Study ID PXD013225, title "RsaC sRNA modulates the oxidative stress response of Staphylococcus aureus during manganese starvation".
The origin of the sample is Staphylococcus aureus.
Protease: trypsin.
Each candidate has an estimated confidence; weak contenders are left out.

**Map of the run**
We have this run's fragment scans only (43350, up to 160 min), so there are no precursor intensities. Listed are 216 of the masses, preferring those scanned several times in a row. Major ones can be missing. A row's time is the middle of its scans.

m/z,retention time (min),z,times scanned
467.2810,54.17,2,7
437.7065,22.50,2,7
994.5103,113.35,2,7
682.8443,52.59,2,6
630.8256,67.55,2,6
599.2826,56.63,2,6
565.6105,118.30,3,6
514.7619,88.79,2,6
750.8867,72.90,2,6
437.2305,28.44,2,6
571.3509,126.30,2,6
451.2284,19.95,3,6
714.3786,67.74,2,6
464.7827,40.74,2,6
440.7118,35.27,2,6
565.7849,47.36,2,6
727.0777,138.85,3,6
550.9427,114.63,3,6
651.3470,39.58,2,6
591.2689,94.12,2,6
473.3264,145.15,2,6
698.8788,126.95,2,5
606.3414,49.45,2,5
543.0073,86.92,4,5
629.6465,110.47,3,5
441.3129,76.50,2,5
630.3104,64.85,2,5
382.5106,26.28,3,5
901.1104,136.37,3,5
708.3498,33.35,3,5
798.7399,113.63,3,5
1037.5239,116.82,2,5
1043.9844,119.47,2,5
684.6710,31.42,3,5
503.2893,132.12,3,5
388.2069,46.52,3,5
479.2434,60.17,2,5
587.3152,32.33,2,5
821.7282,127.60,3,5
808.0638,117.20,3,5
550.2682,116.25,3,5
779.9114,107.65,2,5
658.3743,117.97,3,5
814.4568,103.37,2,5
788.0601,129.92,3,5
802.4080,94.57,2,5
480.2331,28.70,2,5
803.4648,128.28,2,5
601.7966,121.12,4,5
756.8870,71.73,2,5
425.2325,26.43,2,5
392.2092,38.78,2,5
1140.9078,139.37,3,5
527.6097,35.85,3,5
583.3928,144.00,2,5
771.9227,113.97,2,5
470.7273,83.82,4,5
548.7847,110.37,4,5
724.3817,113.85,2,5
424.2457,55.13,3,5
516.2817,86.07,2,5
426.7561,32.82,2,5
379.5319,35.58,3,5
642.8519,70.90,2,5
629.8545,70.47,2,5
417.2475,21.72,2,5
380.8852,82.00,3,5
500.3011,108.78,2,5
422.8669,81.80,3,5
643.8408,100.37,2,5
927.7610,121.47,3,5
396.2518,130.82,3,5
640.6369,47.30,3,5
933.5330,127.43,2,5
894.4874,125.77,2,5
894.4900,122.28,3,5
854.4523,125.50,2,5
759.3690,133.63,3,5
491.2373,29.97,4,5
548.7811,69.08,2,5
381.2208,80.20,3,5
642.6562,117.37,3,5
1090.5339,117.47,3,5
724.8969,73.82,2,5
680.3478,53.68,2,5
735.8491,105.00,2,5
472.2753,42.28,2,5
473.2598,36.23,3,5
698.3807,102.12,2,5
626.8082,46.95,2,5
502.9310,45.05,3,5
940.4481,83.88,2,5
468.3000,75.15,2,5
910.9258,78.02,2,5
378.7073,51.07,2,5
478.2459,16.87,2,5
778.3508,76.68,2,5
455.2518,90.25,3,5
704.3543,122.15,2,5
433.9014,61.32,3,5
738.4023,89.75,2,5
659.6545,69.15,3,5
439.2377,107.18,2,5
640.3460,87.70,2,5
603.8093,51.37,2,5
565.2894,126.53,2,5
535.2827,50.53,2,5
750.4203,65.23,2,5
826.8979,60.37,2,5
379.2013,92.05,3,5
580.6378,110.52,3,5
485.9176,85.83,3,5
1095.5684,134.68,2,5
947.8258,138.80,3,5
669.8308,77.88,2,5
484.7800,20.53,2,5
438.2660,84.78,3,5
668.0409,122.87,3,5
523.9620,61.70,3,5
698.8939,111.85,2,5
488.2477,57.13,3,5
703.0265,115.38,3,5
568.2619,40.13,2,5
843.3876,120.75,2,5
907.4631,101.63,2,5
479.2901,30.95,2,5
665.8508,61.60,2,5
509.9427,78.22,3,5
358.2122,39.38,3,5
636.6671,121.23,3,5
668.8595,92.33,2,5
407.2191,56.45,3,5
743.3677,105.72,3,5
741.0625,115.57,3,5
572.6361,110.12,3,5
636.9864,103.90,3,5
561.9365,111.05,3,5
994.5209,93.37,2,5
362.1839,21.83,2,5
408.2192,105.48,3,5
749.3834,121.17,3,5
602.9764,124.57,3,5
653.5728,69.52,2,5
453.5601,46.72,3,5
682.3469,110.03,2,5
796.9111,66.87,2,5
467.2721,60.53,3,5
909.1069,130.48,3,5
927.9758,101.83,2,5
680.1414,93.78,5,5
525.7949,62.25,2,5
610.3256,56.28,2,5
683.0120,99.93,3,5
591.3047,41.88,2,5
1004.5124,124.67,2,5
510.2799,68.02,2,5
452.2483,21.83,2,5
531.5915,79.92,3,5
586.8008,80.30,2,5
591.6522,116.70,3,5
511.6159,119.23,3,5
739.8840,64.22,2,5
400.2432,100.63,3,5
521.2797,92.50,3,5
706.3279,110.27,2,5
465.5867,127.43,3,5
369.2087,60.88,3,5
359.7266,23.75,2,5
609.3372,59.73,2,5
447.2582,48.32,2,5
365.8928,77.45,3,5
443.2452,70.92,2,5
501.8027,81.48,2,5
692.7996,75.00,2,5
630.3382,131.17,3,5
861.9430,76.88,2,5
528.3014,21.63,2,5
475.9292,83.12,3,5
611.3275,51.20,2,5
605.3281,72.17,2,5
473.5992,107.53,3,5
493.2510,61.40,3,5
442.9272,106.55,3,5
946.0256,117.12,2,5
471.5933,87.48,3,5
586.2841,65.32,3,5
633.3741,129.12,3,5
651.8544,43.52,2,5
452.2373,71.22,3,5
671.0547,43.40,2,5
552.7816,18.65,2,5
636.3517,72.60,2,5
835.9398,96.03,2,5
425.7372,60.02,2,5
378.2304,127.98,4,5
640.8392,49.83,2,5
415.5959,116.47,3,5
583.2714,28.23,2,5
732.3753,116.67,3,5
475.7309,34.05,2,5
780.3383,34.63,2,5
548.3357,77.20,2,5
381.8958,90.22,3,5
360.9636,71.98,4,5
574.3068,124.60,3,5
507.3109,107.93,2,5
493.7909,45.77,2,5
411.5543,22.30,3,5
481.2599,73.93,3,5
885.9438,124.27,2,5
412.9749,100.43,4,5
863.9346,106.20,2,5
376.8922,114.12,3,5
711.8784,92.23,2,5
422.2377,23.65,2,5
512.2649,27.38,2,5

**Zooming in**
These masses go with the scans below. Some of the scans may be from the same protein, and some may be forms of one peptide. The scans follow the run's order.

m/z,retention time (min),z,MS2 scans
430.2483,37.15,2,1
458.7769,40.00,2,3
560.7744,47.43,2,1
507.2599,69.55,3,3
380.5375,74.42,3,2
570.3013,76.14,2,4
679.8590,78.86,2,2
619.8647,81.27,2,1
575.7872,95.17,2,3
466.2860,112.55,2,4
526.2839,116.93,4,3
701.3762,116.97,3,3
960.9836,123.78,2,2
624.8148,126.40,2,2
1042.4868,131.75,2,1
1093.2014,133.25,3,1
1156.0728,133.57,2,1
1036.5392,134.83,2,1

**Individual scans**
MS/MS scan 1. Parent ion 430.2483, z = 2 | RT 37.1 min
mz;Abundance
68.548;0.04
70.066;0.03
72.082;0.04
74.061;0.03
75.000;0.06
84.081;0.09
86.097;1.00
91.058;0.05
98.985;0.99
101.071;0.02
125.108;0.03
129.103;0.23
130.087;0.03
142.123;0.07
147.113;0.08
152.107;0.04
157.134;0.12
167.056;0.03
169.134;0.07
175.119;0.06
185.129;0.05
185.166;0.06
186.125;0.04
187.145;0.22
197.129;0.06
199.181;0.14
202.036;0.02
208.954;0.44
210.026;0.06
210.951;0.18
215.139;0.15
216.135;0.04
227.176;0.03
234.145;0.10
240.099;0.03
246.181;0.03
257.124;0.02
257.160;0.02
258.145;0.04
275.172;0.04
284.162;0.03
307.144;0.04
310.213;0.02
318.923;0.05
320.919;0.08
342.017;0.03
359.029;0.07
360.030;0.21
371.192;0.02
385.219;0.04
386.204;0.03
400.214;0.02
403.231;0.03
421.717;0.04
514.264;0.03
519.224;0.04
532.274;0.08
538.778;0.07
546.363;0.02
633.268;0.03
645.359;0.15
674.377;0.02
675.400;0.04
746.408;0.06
Marked peaks: [(147.113, "y1 +K"), (275.172, "y2 +Q"), (403.231, "y3 +Q"), (532.274, "y4 +E"), (645.359, "y5 +I"), (746.408, "y6 +T"), (215.139, "b2 +LT"), (129.103, "y1-H2O"), (130.087, "y1-NH3"), (257.160, "y2-H2O"), (258.145, "y2-NH3"), (385.219, "y3-H2O"), (386.204, "y3-NH3"), (514.264, "y4-H2O"), (197.129, "b2-H2O"), (310.213, "b3-H2O"), (187.145, "a2"), (371.192, "internal-IEQ"), (74.061, "imm T"), (84.081, "imm K-NH3"), (86.097, "imm L/I"), (101.071, "imm Q")]
Assignment: LTIEQQK
Confidence in the match: 99%
Protein: TelA-like protein SAV1406 (SAV1406, P60107)

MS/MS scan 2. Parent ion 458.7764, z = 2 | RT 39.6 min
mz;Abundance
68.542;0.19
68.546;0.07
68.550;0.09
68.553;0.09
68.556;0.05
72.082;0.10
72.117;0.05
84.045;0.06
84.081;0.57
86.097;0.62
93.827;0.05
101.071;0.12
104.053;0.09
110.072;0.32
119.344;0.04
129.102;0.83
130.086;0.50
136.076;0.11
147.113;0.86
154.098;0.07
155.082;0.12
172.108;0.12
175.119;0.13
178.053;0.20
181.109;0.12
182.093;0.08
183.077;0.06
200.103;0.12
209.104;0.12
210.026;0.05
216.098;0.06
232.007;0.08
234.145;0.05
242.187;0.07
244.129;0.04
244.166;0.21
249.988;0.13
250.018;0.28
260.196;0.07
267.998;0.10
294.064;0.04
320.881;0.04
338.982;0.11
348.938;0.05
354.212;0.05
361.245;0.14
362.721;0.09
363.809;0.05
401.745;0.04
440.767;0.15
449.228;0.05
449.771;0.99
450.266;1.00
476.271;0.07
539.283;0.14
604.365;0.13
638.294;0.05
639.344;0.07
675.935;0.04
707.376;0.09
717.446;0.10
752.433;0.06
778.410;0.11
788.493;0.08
Marked peaks: [(147.113, "y1 +K"), (260.196, "y2 +I"), (361.245, "y3 +T"), (476.271, "y4 +D"), (604.365, "y5 +K"), (717.446, "y6 +I"), (788.493, "y7 +A"), (200.103, "b2 +QA"), (129.102, "y1-H2O"), (130.086, "y1-NH3"), (242.187, "y2-H2O"), (182.093, "b2-H2O"), (183.077, "b2-NH3"), (539.283, "b5-NH3"), (639.344, "b6-H2O"), (752.433, "b7-H2O"), (101.071, "a1"), (172.108, "a2"), (449.771, "p-H2O^2"), (450.266, "p-NH3^2"), (244.129, "internal-KD"), (84.045, "imm Q-NH3"), (84.081, "imm K-NH3"), (86.097, "imm L/I")]
Assignment: QAIKDTIK
Confidence in the match: 99%
Protein: Cell division protein FtsA (ftsA, P63764)

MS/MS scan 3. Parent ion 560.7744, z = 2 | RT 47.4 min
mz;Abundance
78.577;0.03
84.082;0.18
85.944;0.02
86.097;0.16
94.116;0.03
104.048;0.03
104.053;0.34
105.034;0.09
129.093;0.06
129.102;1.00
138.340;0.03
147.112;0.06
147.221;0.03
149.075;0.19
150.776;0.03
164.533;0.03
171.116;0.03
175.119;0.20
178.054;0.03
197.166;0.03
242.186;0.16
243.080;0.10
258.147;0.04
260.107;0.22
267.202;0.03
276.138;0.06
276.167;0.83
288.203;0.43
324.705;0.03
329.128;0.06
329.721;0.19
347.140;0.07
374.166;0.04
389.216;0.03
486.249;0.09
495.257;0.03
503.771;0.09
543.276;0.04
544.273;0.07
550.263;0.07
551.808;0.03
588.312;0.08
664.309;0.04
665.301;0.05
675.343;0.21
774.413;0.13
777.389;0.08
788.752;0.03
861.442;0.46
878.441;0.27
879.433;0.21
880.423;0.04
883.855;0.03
Marked peaks: [(175.119, "y1 +R"), (389.216, "y3 +VD"), (588.312, "y5 +AQ"), (675.343, "y6 +S"), (774.413, "y7 +V"), (861.442, "y8 +S"), (495.257, "y9^2 +Q"), (260.107, "b2 +MQ"), (347.140, "b3 +S"), (486.249, "y9-H2O^2"), (243.080, "b2-NH3"), (329.128, "b3-H2O"), (258.147, "internal-VSA"), (104.053, "imm M")]
Assignment: MQSVSAQVDR
Confidence in the match: 99%
Protein: TelA-like protein SAV1406 (SAV1406, P60107)

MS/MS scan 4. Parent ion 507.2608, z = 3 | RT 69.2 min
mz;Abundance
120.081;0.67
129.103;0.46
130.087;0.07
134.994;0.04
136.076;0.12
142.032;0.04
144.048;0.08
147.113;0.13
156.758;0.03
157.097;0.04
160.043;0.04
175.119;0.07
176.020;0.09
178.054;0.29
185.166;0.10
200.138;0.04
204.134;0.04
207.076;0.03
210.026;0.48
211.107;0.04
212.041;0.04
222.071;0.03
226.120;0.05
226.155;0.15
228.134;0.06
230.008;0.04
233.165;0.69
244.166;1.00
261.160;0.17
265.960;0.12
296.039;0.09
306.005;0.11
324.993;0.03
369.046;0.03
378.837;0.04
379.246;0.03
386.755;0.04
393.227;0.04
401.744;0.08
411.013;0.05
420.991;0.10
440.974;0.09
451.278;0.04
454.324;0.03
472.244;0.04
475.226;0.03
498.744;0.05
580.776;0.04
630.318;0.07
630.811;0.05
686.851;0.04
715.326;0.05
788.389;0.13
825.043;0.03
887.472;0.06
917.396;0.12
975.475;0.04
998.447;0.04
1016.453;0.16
Marked peaks: [(147.113, "y1 +K"), (244.166, "y2 +P"), (788.389, "y7"), (580.776, "y10^2 +DKE"), (630.318, "y11^2 +V"), (686.851, "y12^2 +I"), (261.160, "b2 +FI"), (975.475, "b8"), (129.103, "y1-H2O"), (130.087, "y1-NH3"), (226.155, "y2-H2O"), (233.165, "a2"), (472.244, "internal-VDKE"), (120.081, "imm F")]
Assignment: FIVDKENEVSDPK
Confidence in the match: 99%
Protein: Cell division protein FtsA (ftsA, P63764)

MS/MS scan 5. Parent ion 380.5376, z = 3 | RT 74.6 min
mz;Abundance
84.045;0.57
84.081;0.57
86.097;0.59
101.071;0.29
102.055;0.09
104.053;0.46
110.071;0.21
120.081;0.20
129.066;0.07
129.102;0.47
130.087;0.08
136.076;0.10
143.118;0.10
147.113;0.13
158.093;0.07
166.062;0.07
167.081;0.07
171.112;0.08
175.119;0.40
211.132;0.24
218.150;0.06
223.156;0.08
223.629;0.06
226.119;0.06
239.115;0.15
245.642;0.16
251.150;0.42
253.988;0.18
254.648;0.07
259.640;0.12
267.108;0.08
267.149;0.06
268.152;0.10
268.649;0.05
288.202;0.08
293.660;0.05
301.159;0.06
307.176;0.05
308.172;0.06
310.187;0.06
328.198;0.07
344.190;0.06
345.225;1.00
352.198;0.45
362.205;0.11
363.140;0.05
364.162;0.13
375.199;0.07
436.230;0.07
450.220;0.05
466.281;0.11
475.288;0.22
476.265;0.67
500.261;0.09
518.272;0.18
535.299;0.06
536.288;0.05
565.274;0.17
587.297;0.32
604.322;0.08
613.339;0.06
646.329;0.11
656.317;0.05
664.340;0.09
Marked peaks: [(175.119, "y1 +R"), (288.202, "y2 +I"), (345.225, "y3 +G"), (476.265, "y4 +M"), (604.322, "y5 +Q"), (251.150, "b2 +IH"), (352.198, "b3 +T"), (536.288, "b5 +PS"), (664.340, "b6 +Q"), (158.093, "y1-NH3"), (328.198, "y3-NH3"), (587.297, "y5-NH3"), (436.230, "y8-H2O^2"), (518.272, "b5-H2O"), (259.640, "b5-H2O^2"), (646.329, "b6-H2O"), (223.156, "a2"), (143.118, "internal-GI-CO"), (171.112, "internal-GI"), (239.115, "internal-HT"), (84.045, "imm Q-NH3"), (86.097, "imm L/I"), (101.071, "imm Q"), (104.053, "imm M"), (110.071, "imm H")]
Assignment: IHTPSQMGIR
Confidence in the match: 99%
Protein: Cell division protein FtsA (ftsA, P63764)

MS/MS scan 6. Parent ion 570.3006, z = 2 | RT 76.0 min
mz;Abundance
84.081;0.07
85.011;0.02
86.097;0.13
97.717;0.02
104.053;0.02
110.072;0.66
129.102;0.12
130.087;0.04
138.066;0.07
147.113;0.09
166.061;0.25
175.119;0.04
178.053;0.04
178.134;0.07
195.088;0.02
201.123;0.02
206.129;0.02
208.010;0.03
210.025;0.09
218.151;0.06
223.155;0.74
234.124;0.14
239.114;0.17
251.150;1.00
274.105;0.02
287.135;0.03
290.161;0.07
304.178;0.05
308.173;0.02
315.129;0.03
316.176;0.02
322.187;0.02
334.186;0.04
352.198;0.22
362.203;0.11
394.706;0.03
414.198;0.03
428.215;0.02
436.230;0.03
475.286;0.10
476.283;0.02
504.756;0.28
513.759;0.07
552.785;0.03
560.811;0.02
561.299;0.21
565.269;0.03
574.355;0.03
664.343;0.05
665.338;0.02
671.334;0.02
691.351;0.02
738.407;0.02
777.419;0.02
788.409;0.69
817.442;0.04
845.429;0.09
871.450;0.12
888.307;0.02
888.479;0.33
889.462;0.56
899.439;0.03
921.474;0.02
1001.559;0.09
Same neutral mass as scan 5, in a different charge state. Shared peaks include that scan's b2, b3, b6 and y1.
Marked peaks: [(175.119, "y1 +R"), (691.351, "y6"), (788.409, "y7 +P"), (394.706, "y7^2"), (889.462, "y8 +T"), (513.759, "y9^2 +H"), (251.150, "b2 +IH"), (352.198, "b3 +T"), (664.343, "b6 +PSQ"), (871.450, "y8-H2O"), (436.230, "y8-H2O^2"), (504.756, "y9-H2O^2"), (334.186, "b3-H2O"), (223.155, "a2"), (561.299, "p-H2O^2"), (239.114, "internal-HT"), (414.198, "internal-TPSQ"), (86.097, "imm L/I"), (104.053, "imm M"), (110.072, "imm H")]
Assignment: IHTPSQMGIR
Confidence in the match: 90%
Protein: Cell division protein FtsA (ftsA, P63764)
Apparently also in the isolation window: HIANEVLGSAK (2+, m/z 569.81): y1 147.113, y2 218.151, b3 322.187, y4 362.203, y5 475.286, b5 565.269, y6 574.355, y8 817.442, y9 888.479, b9 921.474, y10 1001.559

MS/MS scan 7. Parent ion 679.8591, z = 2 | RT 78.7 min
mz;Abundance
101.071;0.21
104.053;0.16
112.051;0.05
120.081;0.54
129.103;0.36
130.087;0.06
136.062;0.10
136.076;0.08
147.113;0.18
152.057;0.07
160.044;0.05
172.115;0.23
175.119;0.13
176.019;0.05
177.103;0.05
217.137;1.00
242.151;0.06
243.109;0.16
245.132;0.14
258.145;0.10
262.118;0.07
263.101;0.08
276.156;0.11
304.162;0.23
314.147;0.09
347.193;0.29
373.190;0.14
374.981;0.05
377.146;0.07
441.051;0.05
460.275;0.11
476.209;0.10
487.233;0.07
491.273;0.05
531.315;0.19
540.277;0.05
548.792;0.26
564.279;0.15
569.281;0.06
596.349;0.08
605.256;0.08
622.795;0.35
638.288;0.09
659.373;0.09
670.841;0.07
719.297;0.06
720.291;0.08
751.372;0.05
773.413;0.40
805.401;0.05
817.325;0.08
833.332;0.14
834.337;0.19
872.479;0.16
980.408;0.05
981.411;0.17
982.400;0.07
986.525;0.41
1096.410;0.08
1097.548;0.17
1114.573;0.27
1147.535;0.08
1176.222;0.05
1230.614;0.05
Marked peaks: [(147.113, "y1 +K"), (276.156, "y2 +E"), (347.193, "y3 +A"), (460.275, "y4 +L"), (531.315, "y5 +A"), (659.373, "y6 +Q"), (773.413, "y7 +N"), (872.479, "y8 +V"), (986.525, "y9 +N"), (1114.573, "y10 +Q"), (245.132, "b2 +MI"), (373.190, "b3 +Q"), (487.233, "b4 +N"), (129.103, "y1-H2O"), (130.087, "y1-NH3"), (258.145, "y2-H2O"), (1097.548, "y10-NH3"), (548.792, "y10-H2O^2"), (569.281, "b5-NH3"), (217.137, "a2"), (242.151, "internal-IQ"), (243.109, "internal-QN"), (314.147, "internal-NQA"), (101.071, "imm Q"), (104.053, "imm M")]
Assignment: MIQNVNQALAEK
Confidence in the match: 99%
Protein: TelA-like protein SAV1406 (SAV1406, P60107)
Apparently also in the isolation window: GGFDFNNEGDER (2+, m/z 678.78): y1 175.119, b3 262.118, y2 304.162, b4 377.146, y4 476.209, y5 605.256, y6 719.297, y7 833.332, y8 980.408

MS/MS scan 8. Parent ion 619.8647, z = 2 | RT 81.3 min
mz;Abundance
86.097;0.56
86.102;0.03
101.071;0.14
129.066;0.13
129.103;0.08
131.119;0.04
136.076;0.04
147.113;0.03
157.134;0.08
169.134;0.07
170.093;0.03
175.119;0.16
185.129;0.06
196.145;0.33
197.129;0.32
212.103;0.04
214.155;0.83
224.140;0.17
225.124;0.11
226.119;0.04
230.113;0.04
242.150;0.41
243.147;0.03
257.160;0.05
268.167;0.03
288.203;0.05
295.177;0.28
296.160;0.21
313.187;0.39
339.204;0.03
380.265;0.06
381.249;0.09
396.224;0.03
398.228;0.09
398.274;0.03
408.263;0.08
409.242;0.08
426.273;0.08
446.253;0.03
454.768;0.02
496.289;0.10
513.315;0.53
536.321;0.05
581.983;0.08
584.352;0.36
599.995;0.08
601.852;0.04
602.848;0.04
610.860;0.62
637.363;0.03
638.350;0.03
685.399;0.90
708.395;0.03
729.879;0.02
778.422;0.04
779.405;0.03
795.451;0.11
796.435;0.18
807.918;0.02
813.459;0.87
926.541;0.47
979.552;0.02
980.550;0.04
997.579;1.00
Marked peaks: [(175.119, "y1 +R"), (288.203, "y2 +I"), (513.315, "y4 +PQ"), (584.352, "y5 +A"), (685.399, "y6 +T"), (813.459, "y7 +Q"), (926.541, "y8 +L"), (997.579, "y9 +A"), (242.150, "b2 +QI"), (313.187, "b3 +A"), (426.273, "b4 +L"), (496.289, "y4-NH3"), (795.451, "y7-H2O"), (796.435, "y7-NH3"), (398.228, "y7-H2O^2"), (454.768, "y8-H2O^2"), (980.550, "y9-NH3"), (224.140, "b2-H2O"), (225.124, "b2-NH3"), (295.177, "b3-H2O"), (296.160, "b3-NH3"), (408.263, "b4-H2O"), (409.242, "b4-NH3"), (536.321, "b5-H2O"), (637.363, "b6-H2O"), (638.350, "b6-NH3"), (101.071, "a1"), (214.155, "a2"), (398.274, "a4"), (610.860, "p-H2O^2"), (157.134, "internal-IA-CO"), (185.129, "internal-IA"), (212.103, "internal-QT-H2O"), (226.119, "internal-PQ"), (230.113, "internal-QT"), (339.204, "internal-PQI"), (86.097, "imm L/I")]
Assignment: QIALQTAPQIR
Confidence in the match: 99%
Protein: TelA-like protein SAV1406 (SAV1406, P60107)

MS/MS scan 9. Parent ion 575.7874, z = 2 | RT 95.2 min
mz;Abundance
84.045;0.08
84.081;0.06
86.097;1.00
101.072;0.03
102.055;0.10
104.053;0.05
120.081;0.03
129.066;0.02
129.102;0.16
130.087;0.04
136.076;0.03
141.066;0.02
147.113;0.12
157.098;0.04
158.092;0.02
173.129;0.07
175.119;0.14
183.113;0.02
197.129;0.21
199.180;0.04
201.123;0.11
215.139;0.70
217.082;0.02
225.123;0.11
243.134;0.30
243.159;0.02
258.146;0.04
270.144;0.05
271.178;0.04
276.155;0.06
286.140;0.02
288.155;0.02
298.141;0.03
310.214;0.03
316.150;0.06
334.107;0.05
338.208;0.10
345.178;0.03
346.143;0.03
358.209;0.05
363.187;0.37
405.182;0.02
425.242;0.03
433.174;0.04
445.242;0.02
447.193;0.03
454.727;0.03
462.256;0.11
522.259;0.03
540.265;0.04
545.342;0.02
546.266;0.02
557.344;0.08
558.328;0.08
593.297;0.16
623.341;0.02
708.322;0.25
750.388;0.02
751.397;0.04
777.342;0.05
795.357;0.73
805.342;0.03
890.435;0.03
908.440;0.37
Marked peaks: [(147.113, "y1 +K"), (276.155, "y2 +E"), (363.187, "y3 +S"), (462.256, "y4 +V"), (593.297, "y5 +M"), (708.322, "y6 +D"), (795.357, "y7 +S"), (908.440, "y8 +L"), (454.727, "y8^2"), (243.134, "b2 +EL"), (129.102, "y1-H2O"), (130.087, "y1-NH3"), (258.146, "y2-H2O"), (345.178, "y3-H2O"), (777.342, "y7-H2O"), (890.435, "y8-H2O"), (225.123, "b2-H2O"), (338.208, "b3-H2O"), (425.242, "b4-H2O"), (540.265, "b5-H2O"), (102.055, "a1"), (215.139, "a2"), (173.129, "internal-LS-CO"), (183.113, "internal-LS-H2O"), (201.123, "internal-LS"), (217.082, "internal-SE"), (298.141, "internal-LSD-H2O"), (316.150, "internal-LSD"), (334.107, "internal-SDM"), (346.143, "internal-DMV"), (433.174, "internal-SDMV"), (447.193, "internal-LSDM"), (84.045, "imm E-H2O"), (84.081, "imm K-NH3"), (86.097, "imm L/I"), (104.053, "imm M")]
Assignment: ELLSDMVSEK
Confidence in the match: 99%
Protein: Cell division protein FtsA (ftsA, P63764)

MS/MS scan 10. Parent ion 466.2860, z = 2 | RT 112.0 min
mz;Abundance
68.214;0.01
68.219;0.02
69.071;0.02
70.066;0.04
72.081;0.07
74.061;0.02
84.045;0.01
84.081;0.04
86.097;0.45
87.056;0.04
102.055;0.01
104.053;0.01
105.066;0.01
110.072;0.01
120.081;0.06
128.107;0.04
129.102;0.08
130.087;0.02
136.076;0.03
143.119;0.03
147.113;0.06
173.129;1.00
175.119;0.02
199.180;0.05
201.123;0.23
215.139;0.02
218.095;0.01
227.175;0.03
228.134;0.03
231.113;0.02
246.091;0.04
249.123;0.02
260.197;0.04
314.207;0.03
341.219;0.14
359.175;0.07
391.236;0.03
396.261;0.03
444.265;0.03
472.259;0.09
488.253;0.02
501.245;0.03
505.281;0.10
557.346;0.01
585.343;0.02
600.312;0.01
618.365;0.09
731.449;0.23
Marked peaks: [(147.113, "y1 +K"), (260.197, "y2 +I"), (391.236, "y3 +M"), (505.281, "y4 +N"), (618.365, "y5 +I"), (731.449, "y6 +L"), (201.123, "b2 +SI"), (314.207, "b3 +L"), (129.102, "y1-H2O"), (130.087, "y1-NH3"), (488.253, "y4-NH3"), (173.129, "a2"), (199.180, "internal-IL-CO"), (218.095, "internal-NM-CO"), (227.175, "internal-IL"), (228.134, "internal-IN"), (246.091, "internal-NM"), (341.219, "internal-LIN"), (359.175, "internal-INM"), (472.259, "internal-LINM"), (84.081, "imm K-NH3"), (86.097, "imm L/I"), (87.056, "imm N"), (104.053, "imm M")]
Assignment: SILINMIK
Confidence in the match: 99%
Protein: Cell division protein FtsA (ftsA, P63764)

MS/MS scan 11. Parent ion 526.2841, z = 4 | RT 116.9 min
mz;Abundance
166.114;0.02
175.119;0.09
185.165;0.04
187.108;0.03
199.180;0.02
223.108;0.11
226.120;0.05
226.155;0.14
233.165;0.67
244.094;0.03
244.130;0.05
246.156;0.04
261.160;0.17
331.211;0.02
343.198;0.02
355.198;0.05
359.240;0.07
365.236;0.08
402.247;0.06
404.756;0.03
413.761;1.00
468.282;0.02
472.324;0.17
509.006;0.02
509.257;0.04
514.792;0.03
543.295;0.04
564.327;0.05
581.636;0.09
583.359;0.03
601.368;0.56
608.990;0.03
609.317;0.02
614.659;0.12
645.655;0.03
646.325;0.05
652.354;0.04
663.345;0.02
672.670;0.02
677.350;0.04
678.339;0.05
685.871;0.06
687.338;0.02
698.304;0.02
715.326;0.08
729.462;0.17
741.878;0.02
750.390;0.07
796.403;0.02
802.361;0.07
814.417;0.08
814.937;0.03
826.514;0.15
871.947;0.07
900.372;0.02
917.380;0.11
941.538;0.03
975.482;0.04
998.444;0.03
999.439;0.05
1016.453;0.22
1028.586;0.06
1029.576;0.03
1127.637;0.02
Compared with scan 4, this peptide measures about 582.35 Da heavier. Shared peaks include scan 4's b2 and b8. Shifted by that mass, divided by the ion's charge: scan 4's y1 to 729.462 (y6 here), y2 to 826.514 (y7 here), y10^2 to 871.947 (y15^2 here).
Marked peaks: [(175.119, "y1 +R"), (246.156, "y2 +A"), (359.240, "y3 +I"), (472.324, "y4 +L"), (601.368, "y5 +E"), (729.462, "y6 +K"), (365.236, "y6^2"), (826.514, "y7 +P"), (413.761, "y7^2"), (941.538, "y8 +D"), (1028.586, "y9 +S"), (514.792, "y9^2"), (1127.637, "y10 +V"), (564.327, "y10^2"), (685.871, "y12^2 +NE"), (750.390, "y13^2 +E"), (543.295, "y14^3 +K"), (871.947, "y15^2 +D"), (581.636, "y15^3"), (614.659, "y16^3 +V"), (652.354, "y17^3 +I"), (261.160, "b2 +FI"), (975.482, "b8"), (687.338, "b12^2"), (583.359, "y5-H2O"), (404.756, "y7-H2O^2"), (677.350, "y12-NH3^2"), (741.878, "y13-NH3^2"), (233.165, "a2"), (187.108, "internal-VS"), (226.155, "internal-PK"), (244.094, "internal-EN"), (244.130, "internal-DK"), (343.198, "internal-VDK"), (355.198, "internal-PKE"), (468.282, "internal-PKEL")]
Assignment: FIVDKENEVSDPKELIAR
Confidence in the match: 99%
Protein: Cell division protein FtsA (ftsA, P63764)

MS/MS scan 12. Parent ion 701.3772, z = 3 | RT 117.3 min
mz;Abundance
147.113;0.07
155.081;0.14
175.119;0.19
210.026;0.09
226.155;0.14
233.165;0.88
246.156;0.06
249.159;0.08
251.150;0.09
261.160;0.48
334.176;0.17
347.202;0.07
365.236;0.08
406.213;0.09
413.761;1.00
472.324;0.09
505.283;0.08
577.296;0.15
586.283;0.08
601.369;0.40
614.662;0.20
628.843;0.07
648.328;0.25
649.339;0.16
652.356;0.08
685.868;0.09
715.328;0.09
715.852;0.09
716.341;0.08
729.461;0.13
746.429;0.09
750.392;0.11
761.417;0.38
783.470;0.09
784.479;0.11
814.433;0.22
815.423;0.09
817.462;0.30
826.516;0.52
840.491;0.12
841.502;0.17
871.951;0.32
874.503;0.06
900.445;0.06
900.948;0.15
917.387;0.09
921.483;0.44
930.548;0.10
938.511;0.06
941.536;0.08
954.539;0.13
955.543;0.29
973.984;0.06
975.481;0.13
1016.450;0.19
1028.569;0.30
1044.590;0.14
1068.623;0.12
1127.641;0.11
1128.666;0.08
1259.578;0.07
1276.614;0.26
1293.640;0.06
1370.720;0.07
The same neutral mass as scan 11, in a different charge state and at about the same time. The peaks in common include that scan's y8, y9, y10, y12^2, y13^2, y15^2, y16^3 and y17^3.
Marked peaks: [(175.119, "y1 +R"), (246.156, "y2 +A"), (472.324, "y4 +LI"), (601.369, "y5 +E"), (729.461, "y6 +K"), (365.236, "y6^2"), (826.516, "y7 +P"), (413.761, "y7^2"), (941.536, "y8 +D"), (1028.569, "y9 +S"), (1127.641, "y10 +V"), (628.843, "y11^2 +E"), (1370.720, "y12 +N"), (685.868, "y12^2"), (750.392, "y13^2 +E"), (814.433, "y14^2 +K"), (871.951, "y15^2 +D"), (921.483, "y16^2 +V"), (614.662, "y16^3"), (652.356, "y17^3 +I"), (261.160, "b2 +FI"), (975.481, "b8"), (1276.614, "b11 +VSD"), (1259.578, "b11-NH3"), (233.165, "a2"), (226.155, "internal-PK")]
Assignment: FIVDKENEVSDPKELIAR
Confidence in the match: 99%
Protein: Cell division protein FtsA (ftsA, P63764)

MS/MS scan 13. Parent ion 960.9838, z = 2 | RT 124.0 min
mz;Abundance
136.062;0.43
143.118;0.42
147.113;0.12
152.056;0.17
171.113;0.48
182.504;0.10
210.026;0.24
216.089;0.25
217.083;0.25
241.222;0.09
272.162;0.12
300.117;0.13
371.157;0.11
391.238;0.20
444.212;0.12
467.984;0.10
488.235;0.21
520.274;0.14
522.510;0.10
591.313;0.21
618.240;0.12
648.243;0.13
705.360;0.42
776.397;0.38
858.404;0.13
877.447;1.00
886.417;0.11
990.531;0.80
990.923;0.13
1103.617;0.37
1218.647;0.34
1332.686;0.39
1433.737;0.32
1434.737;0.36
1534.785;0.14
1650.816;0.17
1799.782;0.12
Marked peaks: [(147.113, "y1 +K"), (391.238, "y3 +ML"), (520.274, "y4 +E"), (591.313, "y5 +A"), (705.360, "y6 +N"), (776.397, "y7 +A"), (877.447, "y8 +T"), (990.531, "y9 +L"), (1103.617, "y10 +L"), (1218.647, "y11 +D"), (1332.686, "y12 +N"), (1433.737, "y13 +T"), (1534.785, "y14 +T"), (171.113, "b2 +AV"), (272.162, "b3 +T"), (488.235, "b5 +DT"), (143.118, "a2"), (217.083, "internal-TD"), (444.212, "internal-TNDL"), (1434.737, "y13 isotope")]
Assignment: AVTDTTNDLLTANAEMLK
Confidence in the match: 99%
Protein: TelA-like protein SAV1406 (SAV1406, P60107)

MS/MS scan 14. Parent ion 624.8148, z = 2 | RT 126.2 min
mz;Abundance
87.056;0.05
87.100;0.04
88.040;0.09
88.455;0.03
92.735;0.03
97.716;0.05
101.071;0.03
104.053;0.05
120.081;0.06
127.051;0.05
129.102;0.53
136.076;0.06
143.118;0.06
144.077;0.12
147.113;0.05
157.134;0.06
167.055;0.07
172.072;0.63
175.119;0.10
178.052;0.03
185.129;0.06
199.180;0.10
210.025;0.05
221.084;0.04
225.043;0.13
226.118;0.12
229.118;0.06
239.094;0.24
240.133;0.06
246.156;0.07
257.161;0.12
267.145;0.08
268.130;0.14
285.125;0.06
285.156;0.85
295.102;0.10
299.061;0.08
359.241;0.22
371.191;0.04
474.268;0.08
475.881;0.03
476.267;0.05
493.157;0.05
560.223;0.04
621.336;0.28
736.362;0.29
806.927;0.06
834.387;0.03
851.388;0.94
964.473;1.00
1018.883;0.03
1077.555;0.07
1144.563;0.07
Marked peaks: [(175.119, "y1 +R"), (246.156, "y2 +A"), (359.241, "y3 +I"), (474.268, "y4 +D"), (621.336, "y5 +F"), (736.362, "y6 +D"), (851.388, "y7 +D"), (964.473, "y8 +I"), (1077.555, "y9 +L"), (172.072, "b2 +NG"), (285.156, "b3 +L"), (267.145, "b3-H2O"), (268.130, "b3-NH3"), (87.056, "a1"), (144.077, "a2"), (257.161, "a3"), (157.134, "internal-IA-CO"), (185.129, "internal-IA"), (229.118, "internal-ID"), (493.157, "internal-DDFD"), (88.040, "imm D"), (120.081, "imm F")]
Assignment: NGLIDDFDIAR
Confidence in the match: 99%
Protein: Cell division protein FtsA (ftsA, P63764)

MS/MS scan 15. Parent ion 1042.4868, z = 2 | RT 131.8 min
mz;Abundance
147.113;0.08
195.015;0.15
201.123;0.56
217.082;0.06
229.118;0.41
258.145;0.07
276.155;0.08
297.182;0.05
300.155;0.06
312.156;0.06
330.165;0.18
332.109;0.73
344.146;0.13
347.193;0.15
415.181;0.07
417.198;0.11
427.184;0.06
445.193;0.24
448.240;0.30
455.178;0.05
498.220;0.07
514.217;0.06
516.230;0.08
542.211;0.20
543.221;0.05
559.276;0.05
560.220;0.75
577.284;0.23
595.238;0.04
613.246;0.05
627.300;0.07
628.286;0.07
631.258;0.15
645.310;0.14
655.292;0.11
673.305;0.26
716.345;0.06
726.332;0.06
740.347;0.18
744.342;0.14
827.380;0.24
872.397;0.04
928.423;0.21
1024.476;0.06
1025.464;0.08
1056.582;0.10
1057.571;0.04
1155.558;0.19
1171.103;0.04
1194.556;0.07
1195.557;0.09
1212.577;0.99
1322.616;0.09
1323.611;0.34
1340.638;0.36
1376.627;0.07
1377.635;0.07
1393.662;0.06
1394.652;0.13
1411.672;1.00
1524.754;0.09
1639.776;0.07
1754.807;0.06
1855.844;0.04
Marked peaks: [(147.113, "y1 +K"), (276.155, "y2 +E"), (347.193, "y3 +A"), (448.240, "y4 +T"), (577.284, "y5 +E"), (740.347, "y6 +Y"), (827.380, "y7 +S"), (928.423, "y8 +T"), (1155.558, "y10 +LN"), (1212.577, "y11 +G"), (1340.638, "y12 +Q"), (1411.672, "y13 +A"), (1524.754, "y14 +I"), (1639.776, "y15 +D"), (1754.807, "y16 +D"), (1855.844, "y17 +T"), (229.118, "b2 +DI"), (330.165, "b3 +T"), (445.193, "b4 +D"), (560.220, "b5 +D"), (673.305, "b6 +I"), (744.342, "b7 +A"), (872.397, "b8 +Q"), (258.145, "y2-H2O"), (559.276, "y5-H2O"), (1194.556, "y11-H2O"), (1195.557, "y11-NH3"), (1322.616, "y12-H2O"), (1323.611, "y12-NH3"), (1393.662, "y13-H2O"), (1394.652, "y13-NH3"), (312.156, "b3-H2O"), (427.184, "b4-H2O"), (542.211, "b5-H2O"), (655.292, "b6-H2O"), (726.332, "b7-H2O"), (201.123, "a2"), (417.198, "a4"), (645.310, "a6"), (716.345, "a7"), (217.082, "internal-TD"), (300.155, "internal-DIA"), (332.109, "internal-TDD"), (344.146, "internal-DDI"), (415.181, "internal-DDIA")]
Assignment: DITDDIAQGLNTSYETAEK
Confidence in the match: 99%
Protein: Cell division protein FtsA (ftsA, P63764)

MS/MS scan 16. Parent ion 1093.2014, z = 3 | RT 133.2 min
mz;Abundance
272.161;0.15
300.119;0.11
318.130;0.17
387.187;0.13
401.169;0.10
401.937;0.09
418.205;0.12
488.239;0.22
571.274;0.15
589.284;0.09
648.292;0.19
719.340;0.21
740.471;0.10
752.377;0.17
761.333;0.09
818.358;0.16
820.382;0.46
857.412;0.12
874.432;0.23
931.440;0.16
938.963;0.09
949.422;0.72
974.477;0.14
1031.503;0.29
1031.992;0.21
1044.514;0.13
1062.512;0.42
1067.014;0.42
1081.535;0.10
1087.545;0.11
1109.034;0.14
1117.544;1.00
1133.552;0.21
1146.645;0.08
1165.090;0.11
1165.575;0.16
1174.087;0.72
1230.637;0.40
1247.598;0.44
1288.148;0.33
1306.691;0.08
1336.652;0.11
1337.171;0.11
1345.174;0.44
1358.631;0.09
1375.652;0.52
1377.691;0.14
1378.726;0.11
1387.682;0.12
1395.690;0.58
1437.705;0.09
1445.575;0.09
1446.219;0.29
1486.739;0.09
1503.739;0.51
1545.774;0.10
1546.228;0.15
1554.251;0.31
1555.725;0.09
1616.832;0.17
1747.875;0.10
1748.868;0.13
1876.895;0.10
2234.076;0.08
Compared with scan 13, this peptide measures about 1356.63 Da heavier. Shared peaks include scan 13's b3 and b5. Shifted by that mass: that scan's y1 to 1503.739 (y13 here), y3 to 1747.875 (y15 here), y4 to 1876.895 (y16 here), y8 to 2234.076 (y20 here).
Marked peaks: [(418.205, "y3 +NER"), (648.292, "y5 +TE"), (719.340, "y6 +A"), (820.382, "y7 +T"), (949.422, "y8 +E"), (1062.512, "y9 +I"), (1133.552, "y10 +A"), (1247.598, "y11 +N"), (1375.652, "y12 +Q"), (1503.739, "y13 +K"), (752.377, "y13^2"), (1616.832, "y14 +L"), (1747.875, "y15 +M"), (874.432, "y15^2"), (1876.895, "y16 +E"), (938.963, "y16^2"), (974.477, "y17^2 +A"), (1031.503, "y18^2 +N"), (1067.014, "y19^2 +A"), (2234.076, "y20 +T"), (1117.544, "y20^2"), (1174.087, "y21^2 +L"), (1230.637, "y22^2 +L"), (1288.148, "y23^2 +D"), (1345.174, "y24^2 +N"), (1395.690, "y25^2 +T"), (1446.219, "y26^2 +T"), (1554.251, "y28^2 +TD"), (272.161, "b3 +AVT"), (387.187, "b4 +D"), (488.239, "b5 +T"), (589.284, "b6 +T"), (818.358, "b8 +ND"), (931.440, "b9 +L"), (1044.514, "b10 +L"), (1165.090, "b22^2"), (1358.631, "y12-NH3"), (1486.739, "y13-NH3"), (1109.034, "y20-NH3^2"), (1165.575, "y21-NH3^2"), (1336.652, "y24-NH3^2"), (1437.705, "y26-NH3^2"), (571.274, "b6-H2O"), (1087.545, "p-NH3^3"), (300.119, "internal-TDT-H2O"), (318.130, "internal-TDT"), (1748.868, "y15 isotope")]
Assignment: AVTDTTNDLLTANAEMLKQNAIETATENER
Confidence in the match: 99%
Protein: TelA-like protein SAV1406 (SAV1406, P60107)

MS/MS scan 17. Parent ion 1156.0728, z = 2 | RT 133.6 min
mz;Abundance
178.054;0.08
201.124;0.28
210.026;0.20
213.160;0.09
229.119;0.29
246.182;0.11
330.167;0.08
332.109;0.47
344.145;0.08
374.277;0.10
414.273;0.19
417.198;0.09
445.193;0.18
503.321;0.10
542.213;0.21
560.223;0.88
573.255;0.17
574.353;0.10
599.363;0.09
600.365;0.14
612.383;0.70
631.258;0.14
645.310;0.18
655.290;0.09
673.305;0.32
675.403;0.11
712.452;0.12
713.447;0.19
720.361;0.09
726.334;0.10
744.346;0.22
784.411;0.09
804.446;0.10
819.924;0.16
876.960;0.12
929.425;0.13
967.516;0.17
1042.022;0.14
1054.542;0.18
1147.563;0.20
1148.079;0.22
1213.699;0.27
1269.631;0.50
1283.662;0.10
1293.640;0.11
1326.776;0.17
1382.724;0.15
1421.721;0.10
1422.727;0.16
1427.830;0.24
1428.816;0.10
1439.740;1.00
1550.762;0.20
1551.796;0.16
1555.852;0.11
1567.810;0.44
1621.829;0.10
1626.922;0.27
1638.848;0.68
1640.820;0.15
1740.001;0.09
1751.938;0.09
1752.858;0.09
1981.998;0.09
Relative to scan 15, this peptide measures about 227.17 Da heavier. Recurring here: that scan's b2, b3, b4, b5, b6 and b7. Shifted by that mass: scan 15's y1 to 374.277 (y3 here), y2 to 503.321 (y4 here), y3 to 574.353 (y5 here), y4 to 675.403 (y6 here), y5 to 804.446 (y7 here).
Marked peaks: [(246.182, "y2 +VK"), (374.277, "y3 +K"), (503.321, "y4 +E"), (574.353, "y5 +A"), (675.403, "y6 +T"), (804.446, "y7 +E"), (967.516, "y8 +Y"), (1054.542, "y9 +S"), (1269.631, "y11 +NT"), (1382.724, "y12 +L"), (1439.740, "y13 +G"), (1567.810, "y14 +Q"), (784.411, "y14^2"), (1638.848, "y15 +A"), (819.924, "y15^2"), (1751.938, "y16 +I"), (1981.998, "y18 +DD"), (1042.022, "y19^2 +T"), (229.119, "b2 +DI"), (330.167, "b3 +T"), (445.193, "b4 +D"), (560.223, "b5 +D"), (673.305, "b6 +I"), (744.346, "b7 +A"), (929.425, "b9 +QG"), (1421.721, "y13-H2O"), (1422.727, "y13-NH3"), (1550.762, "y14-NH3"), (1621.829, "y15-NH3"), (542.213, "b5-H2O"), (655.290, "b6-H2O"), (726.334, "b7-H2O"), (201.124, "a2"), (417.198, "a4"), (645.310, "a6"), (1147.563, "p-NH3^2"), (332.109, "internal-TDD"), (344.145, "internal-DDI")]
Assignment: DITDDIAQGLNTSYETAEKVK
Confidence in the match: 99%
Protein: Cell division protein FtsA (ftsA, P63764)

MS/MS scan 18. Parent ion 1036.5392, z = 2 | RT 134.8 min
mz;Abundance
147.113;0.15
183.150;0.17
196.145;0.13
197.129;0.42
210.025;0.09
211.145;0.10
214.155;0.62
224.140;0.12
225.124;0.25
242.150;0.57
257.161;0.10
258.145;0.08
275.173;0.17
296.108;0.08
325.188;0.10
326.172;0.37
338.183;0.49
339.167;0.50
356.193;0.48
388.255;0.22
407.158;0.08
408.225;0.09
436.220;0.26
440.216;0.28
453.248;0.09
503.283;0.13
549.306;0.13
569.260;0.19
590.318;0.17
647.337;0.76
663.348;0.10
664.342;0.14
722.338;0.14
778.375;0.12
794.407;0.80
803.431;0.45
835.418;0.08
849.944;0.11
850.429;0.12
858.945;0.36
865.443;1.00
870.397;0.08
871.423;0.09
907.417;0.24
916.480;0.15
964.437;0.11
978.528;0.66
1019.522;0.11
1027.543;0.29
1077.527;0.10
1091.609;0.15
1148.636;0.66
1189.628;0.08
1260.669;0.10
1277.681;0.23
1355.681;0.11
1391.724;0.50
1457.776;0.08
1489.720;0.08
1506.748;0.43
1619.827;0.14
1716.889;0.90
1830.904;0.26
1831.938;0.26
Marked peaks: [(147.113, "y1 +K"), (275.173, "y2 +Q"), (388.255, "y3 +L"), (503.283, "y4 +D"), (590.318, "y5 +S"), (647.337, "y6 +G"), (794.407, "y7 +F"), (865.443, "y8 +A"), (978.528, "y9 +L"), (1091.609, "y10 +L"), (1148.636, "y11 +G"), (1277.681, "y12 +E"), (1391.724, "y13 +N"), (1506.748, "y14 +D"), (1619.827, "y15 +L"), (1716.889, "y16 +P"), (858.945, "y16^2"), (1830.904, "y17 +N"), (242.150, "b2 +QI"), (356.193, "b3 +N"), (453.248, "b4 +P"), (257.161, "y2-H2O"), (258.145, "y2-NH3"), (1489.720, "y14-NH3"), (849.944, "y16-H2O^2"), (850.429, "y16-NH3^2"), (224.140, "b2-H2O"), (225.124, "b2-NH3"), (338.183, "b3-H2O"), (339.167, "b3-NH3"), (436.220, "b4-NH3"), (549.306, "b5-NH3"), (663.348, "b6-H2O"), (778.375, "b7-NH3"), (907.417, "b8-NH3"), (964.437, "b9-NH3"), (1077.527, "b10-NH3"), (1189.628, "b11-H2O"), (1260.669, "b12-H2O"), (214.155, "a2"), (1027.543, "p-H2O^2"), (183.150, "internal-PL-CO"), (211.145, "internal-PL"), (325.188, "internal-INP"), (326.172, "internal-PLD"), (407.158, "internal-FGSD"), (440.216, "internal-NPLD"), (569.260, "internal-PLDNE")]
Assignment: QINPLDNEGLLAFGSDLQK
Confidence in the match: 99%
Protein: TelA-like protein SAV1406 (SAV1406, P60107)

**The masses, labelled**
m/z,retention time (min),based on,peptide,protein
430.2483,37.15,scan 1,LTIEQQK,SAV1406
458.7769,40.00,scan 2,QAIKDTIK,ftsA
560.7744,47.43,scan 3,MQSVSAQVDR,SAV1406
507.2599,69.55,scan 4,FIVDKENEVSDPK,ftsA
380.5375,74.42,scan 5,IHTPSQMGIR,ftsA
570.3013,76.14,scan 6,IHTPSQMGIR,ftsA
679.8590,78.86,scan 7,MIQNVNQALAEK,SAV1406
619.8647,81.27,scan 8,QIALQTAPQIR,SAV1406
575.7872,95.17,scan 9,ELLSDMVSEK,ftsA
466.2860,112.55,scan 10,SILINMIK,ftsA
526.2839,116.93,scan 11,FIVDKENEVSDPKELIAR,ftsA
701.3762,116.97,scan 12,FIVDKENEVSDPKELIAR,ftsA
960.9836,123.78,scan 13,AVTDTTNDLLTANAEMLK,SAV1406
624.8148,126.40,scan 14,NGLIDDFDIAR,ftsA
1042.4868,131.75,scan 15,DITDDIAQGLNTSYETAEK,ftsA
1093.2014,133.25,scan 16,AVTDTTNDLLTANAEMLKQNAIETATENER,SAV1406
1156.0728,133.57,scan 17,DITDDIAQGLNTSYETAEKVK,ftsA
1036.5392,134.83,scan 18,QINPLDNEGLLAFGSDLQK,SAV1406

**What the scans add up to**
- Scans 1, 3, 7, 8, 13, 16 and 18: 7 peptides of TelA-like protein SAV1406 (SAV1406, P60107). These scans cover residues 32-38, 46-64, 130-139, 232-254 and 288-317 of its 378 residues.
- Scans 2, 4, 5, 6, 9, 10, 11, 12, 14, 15 and 17: 9 peptides of Cell division protein FtsA (ftsA, P63764). These scans cover residues 43-61, 131-148, 163-170, 234-254, 334-343 and 346-355 of its 470 residues.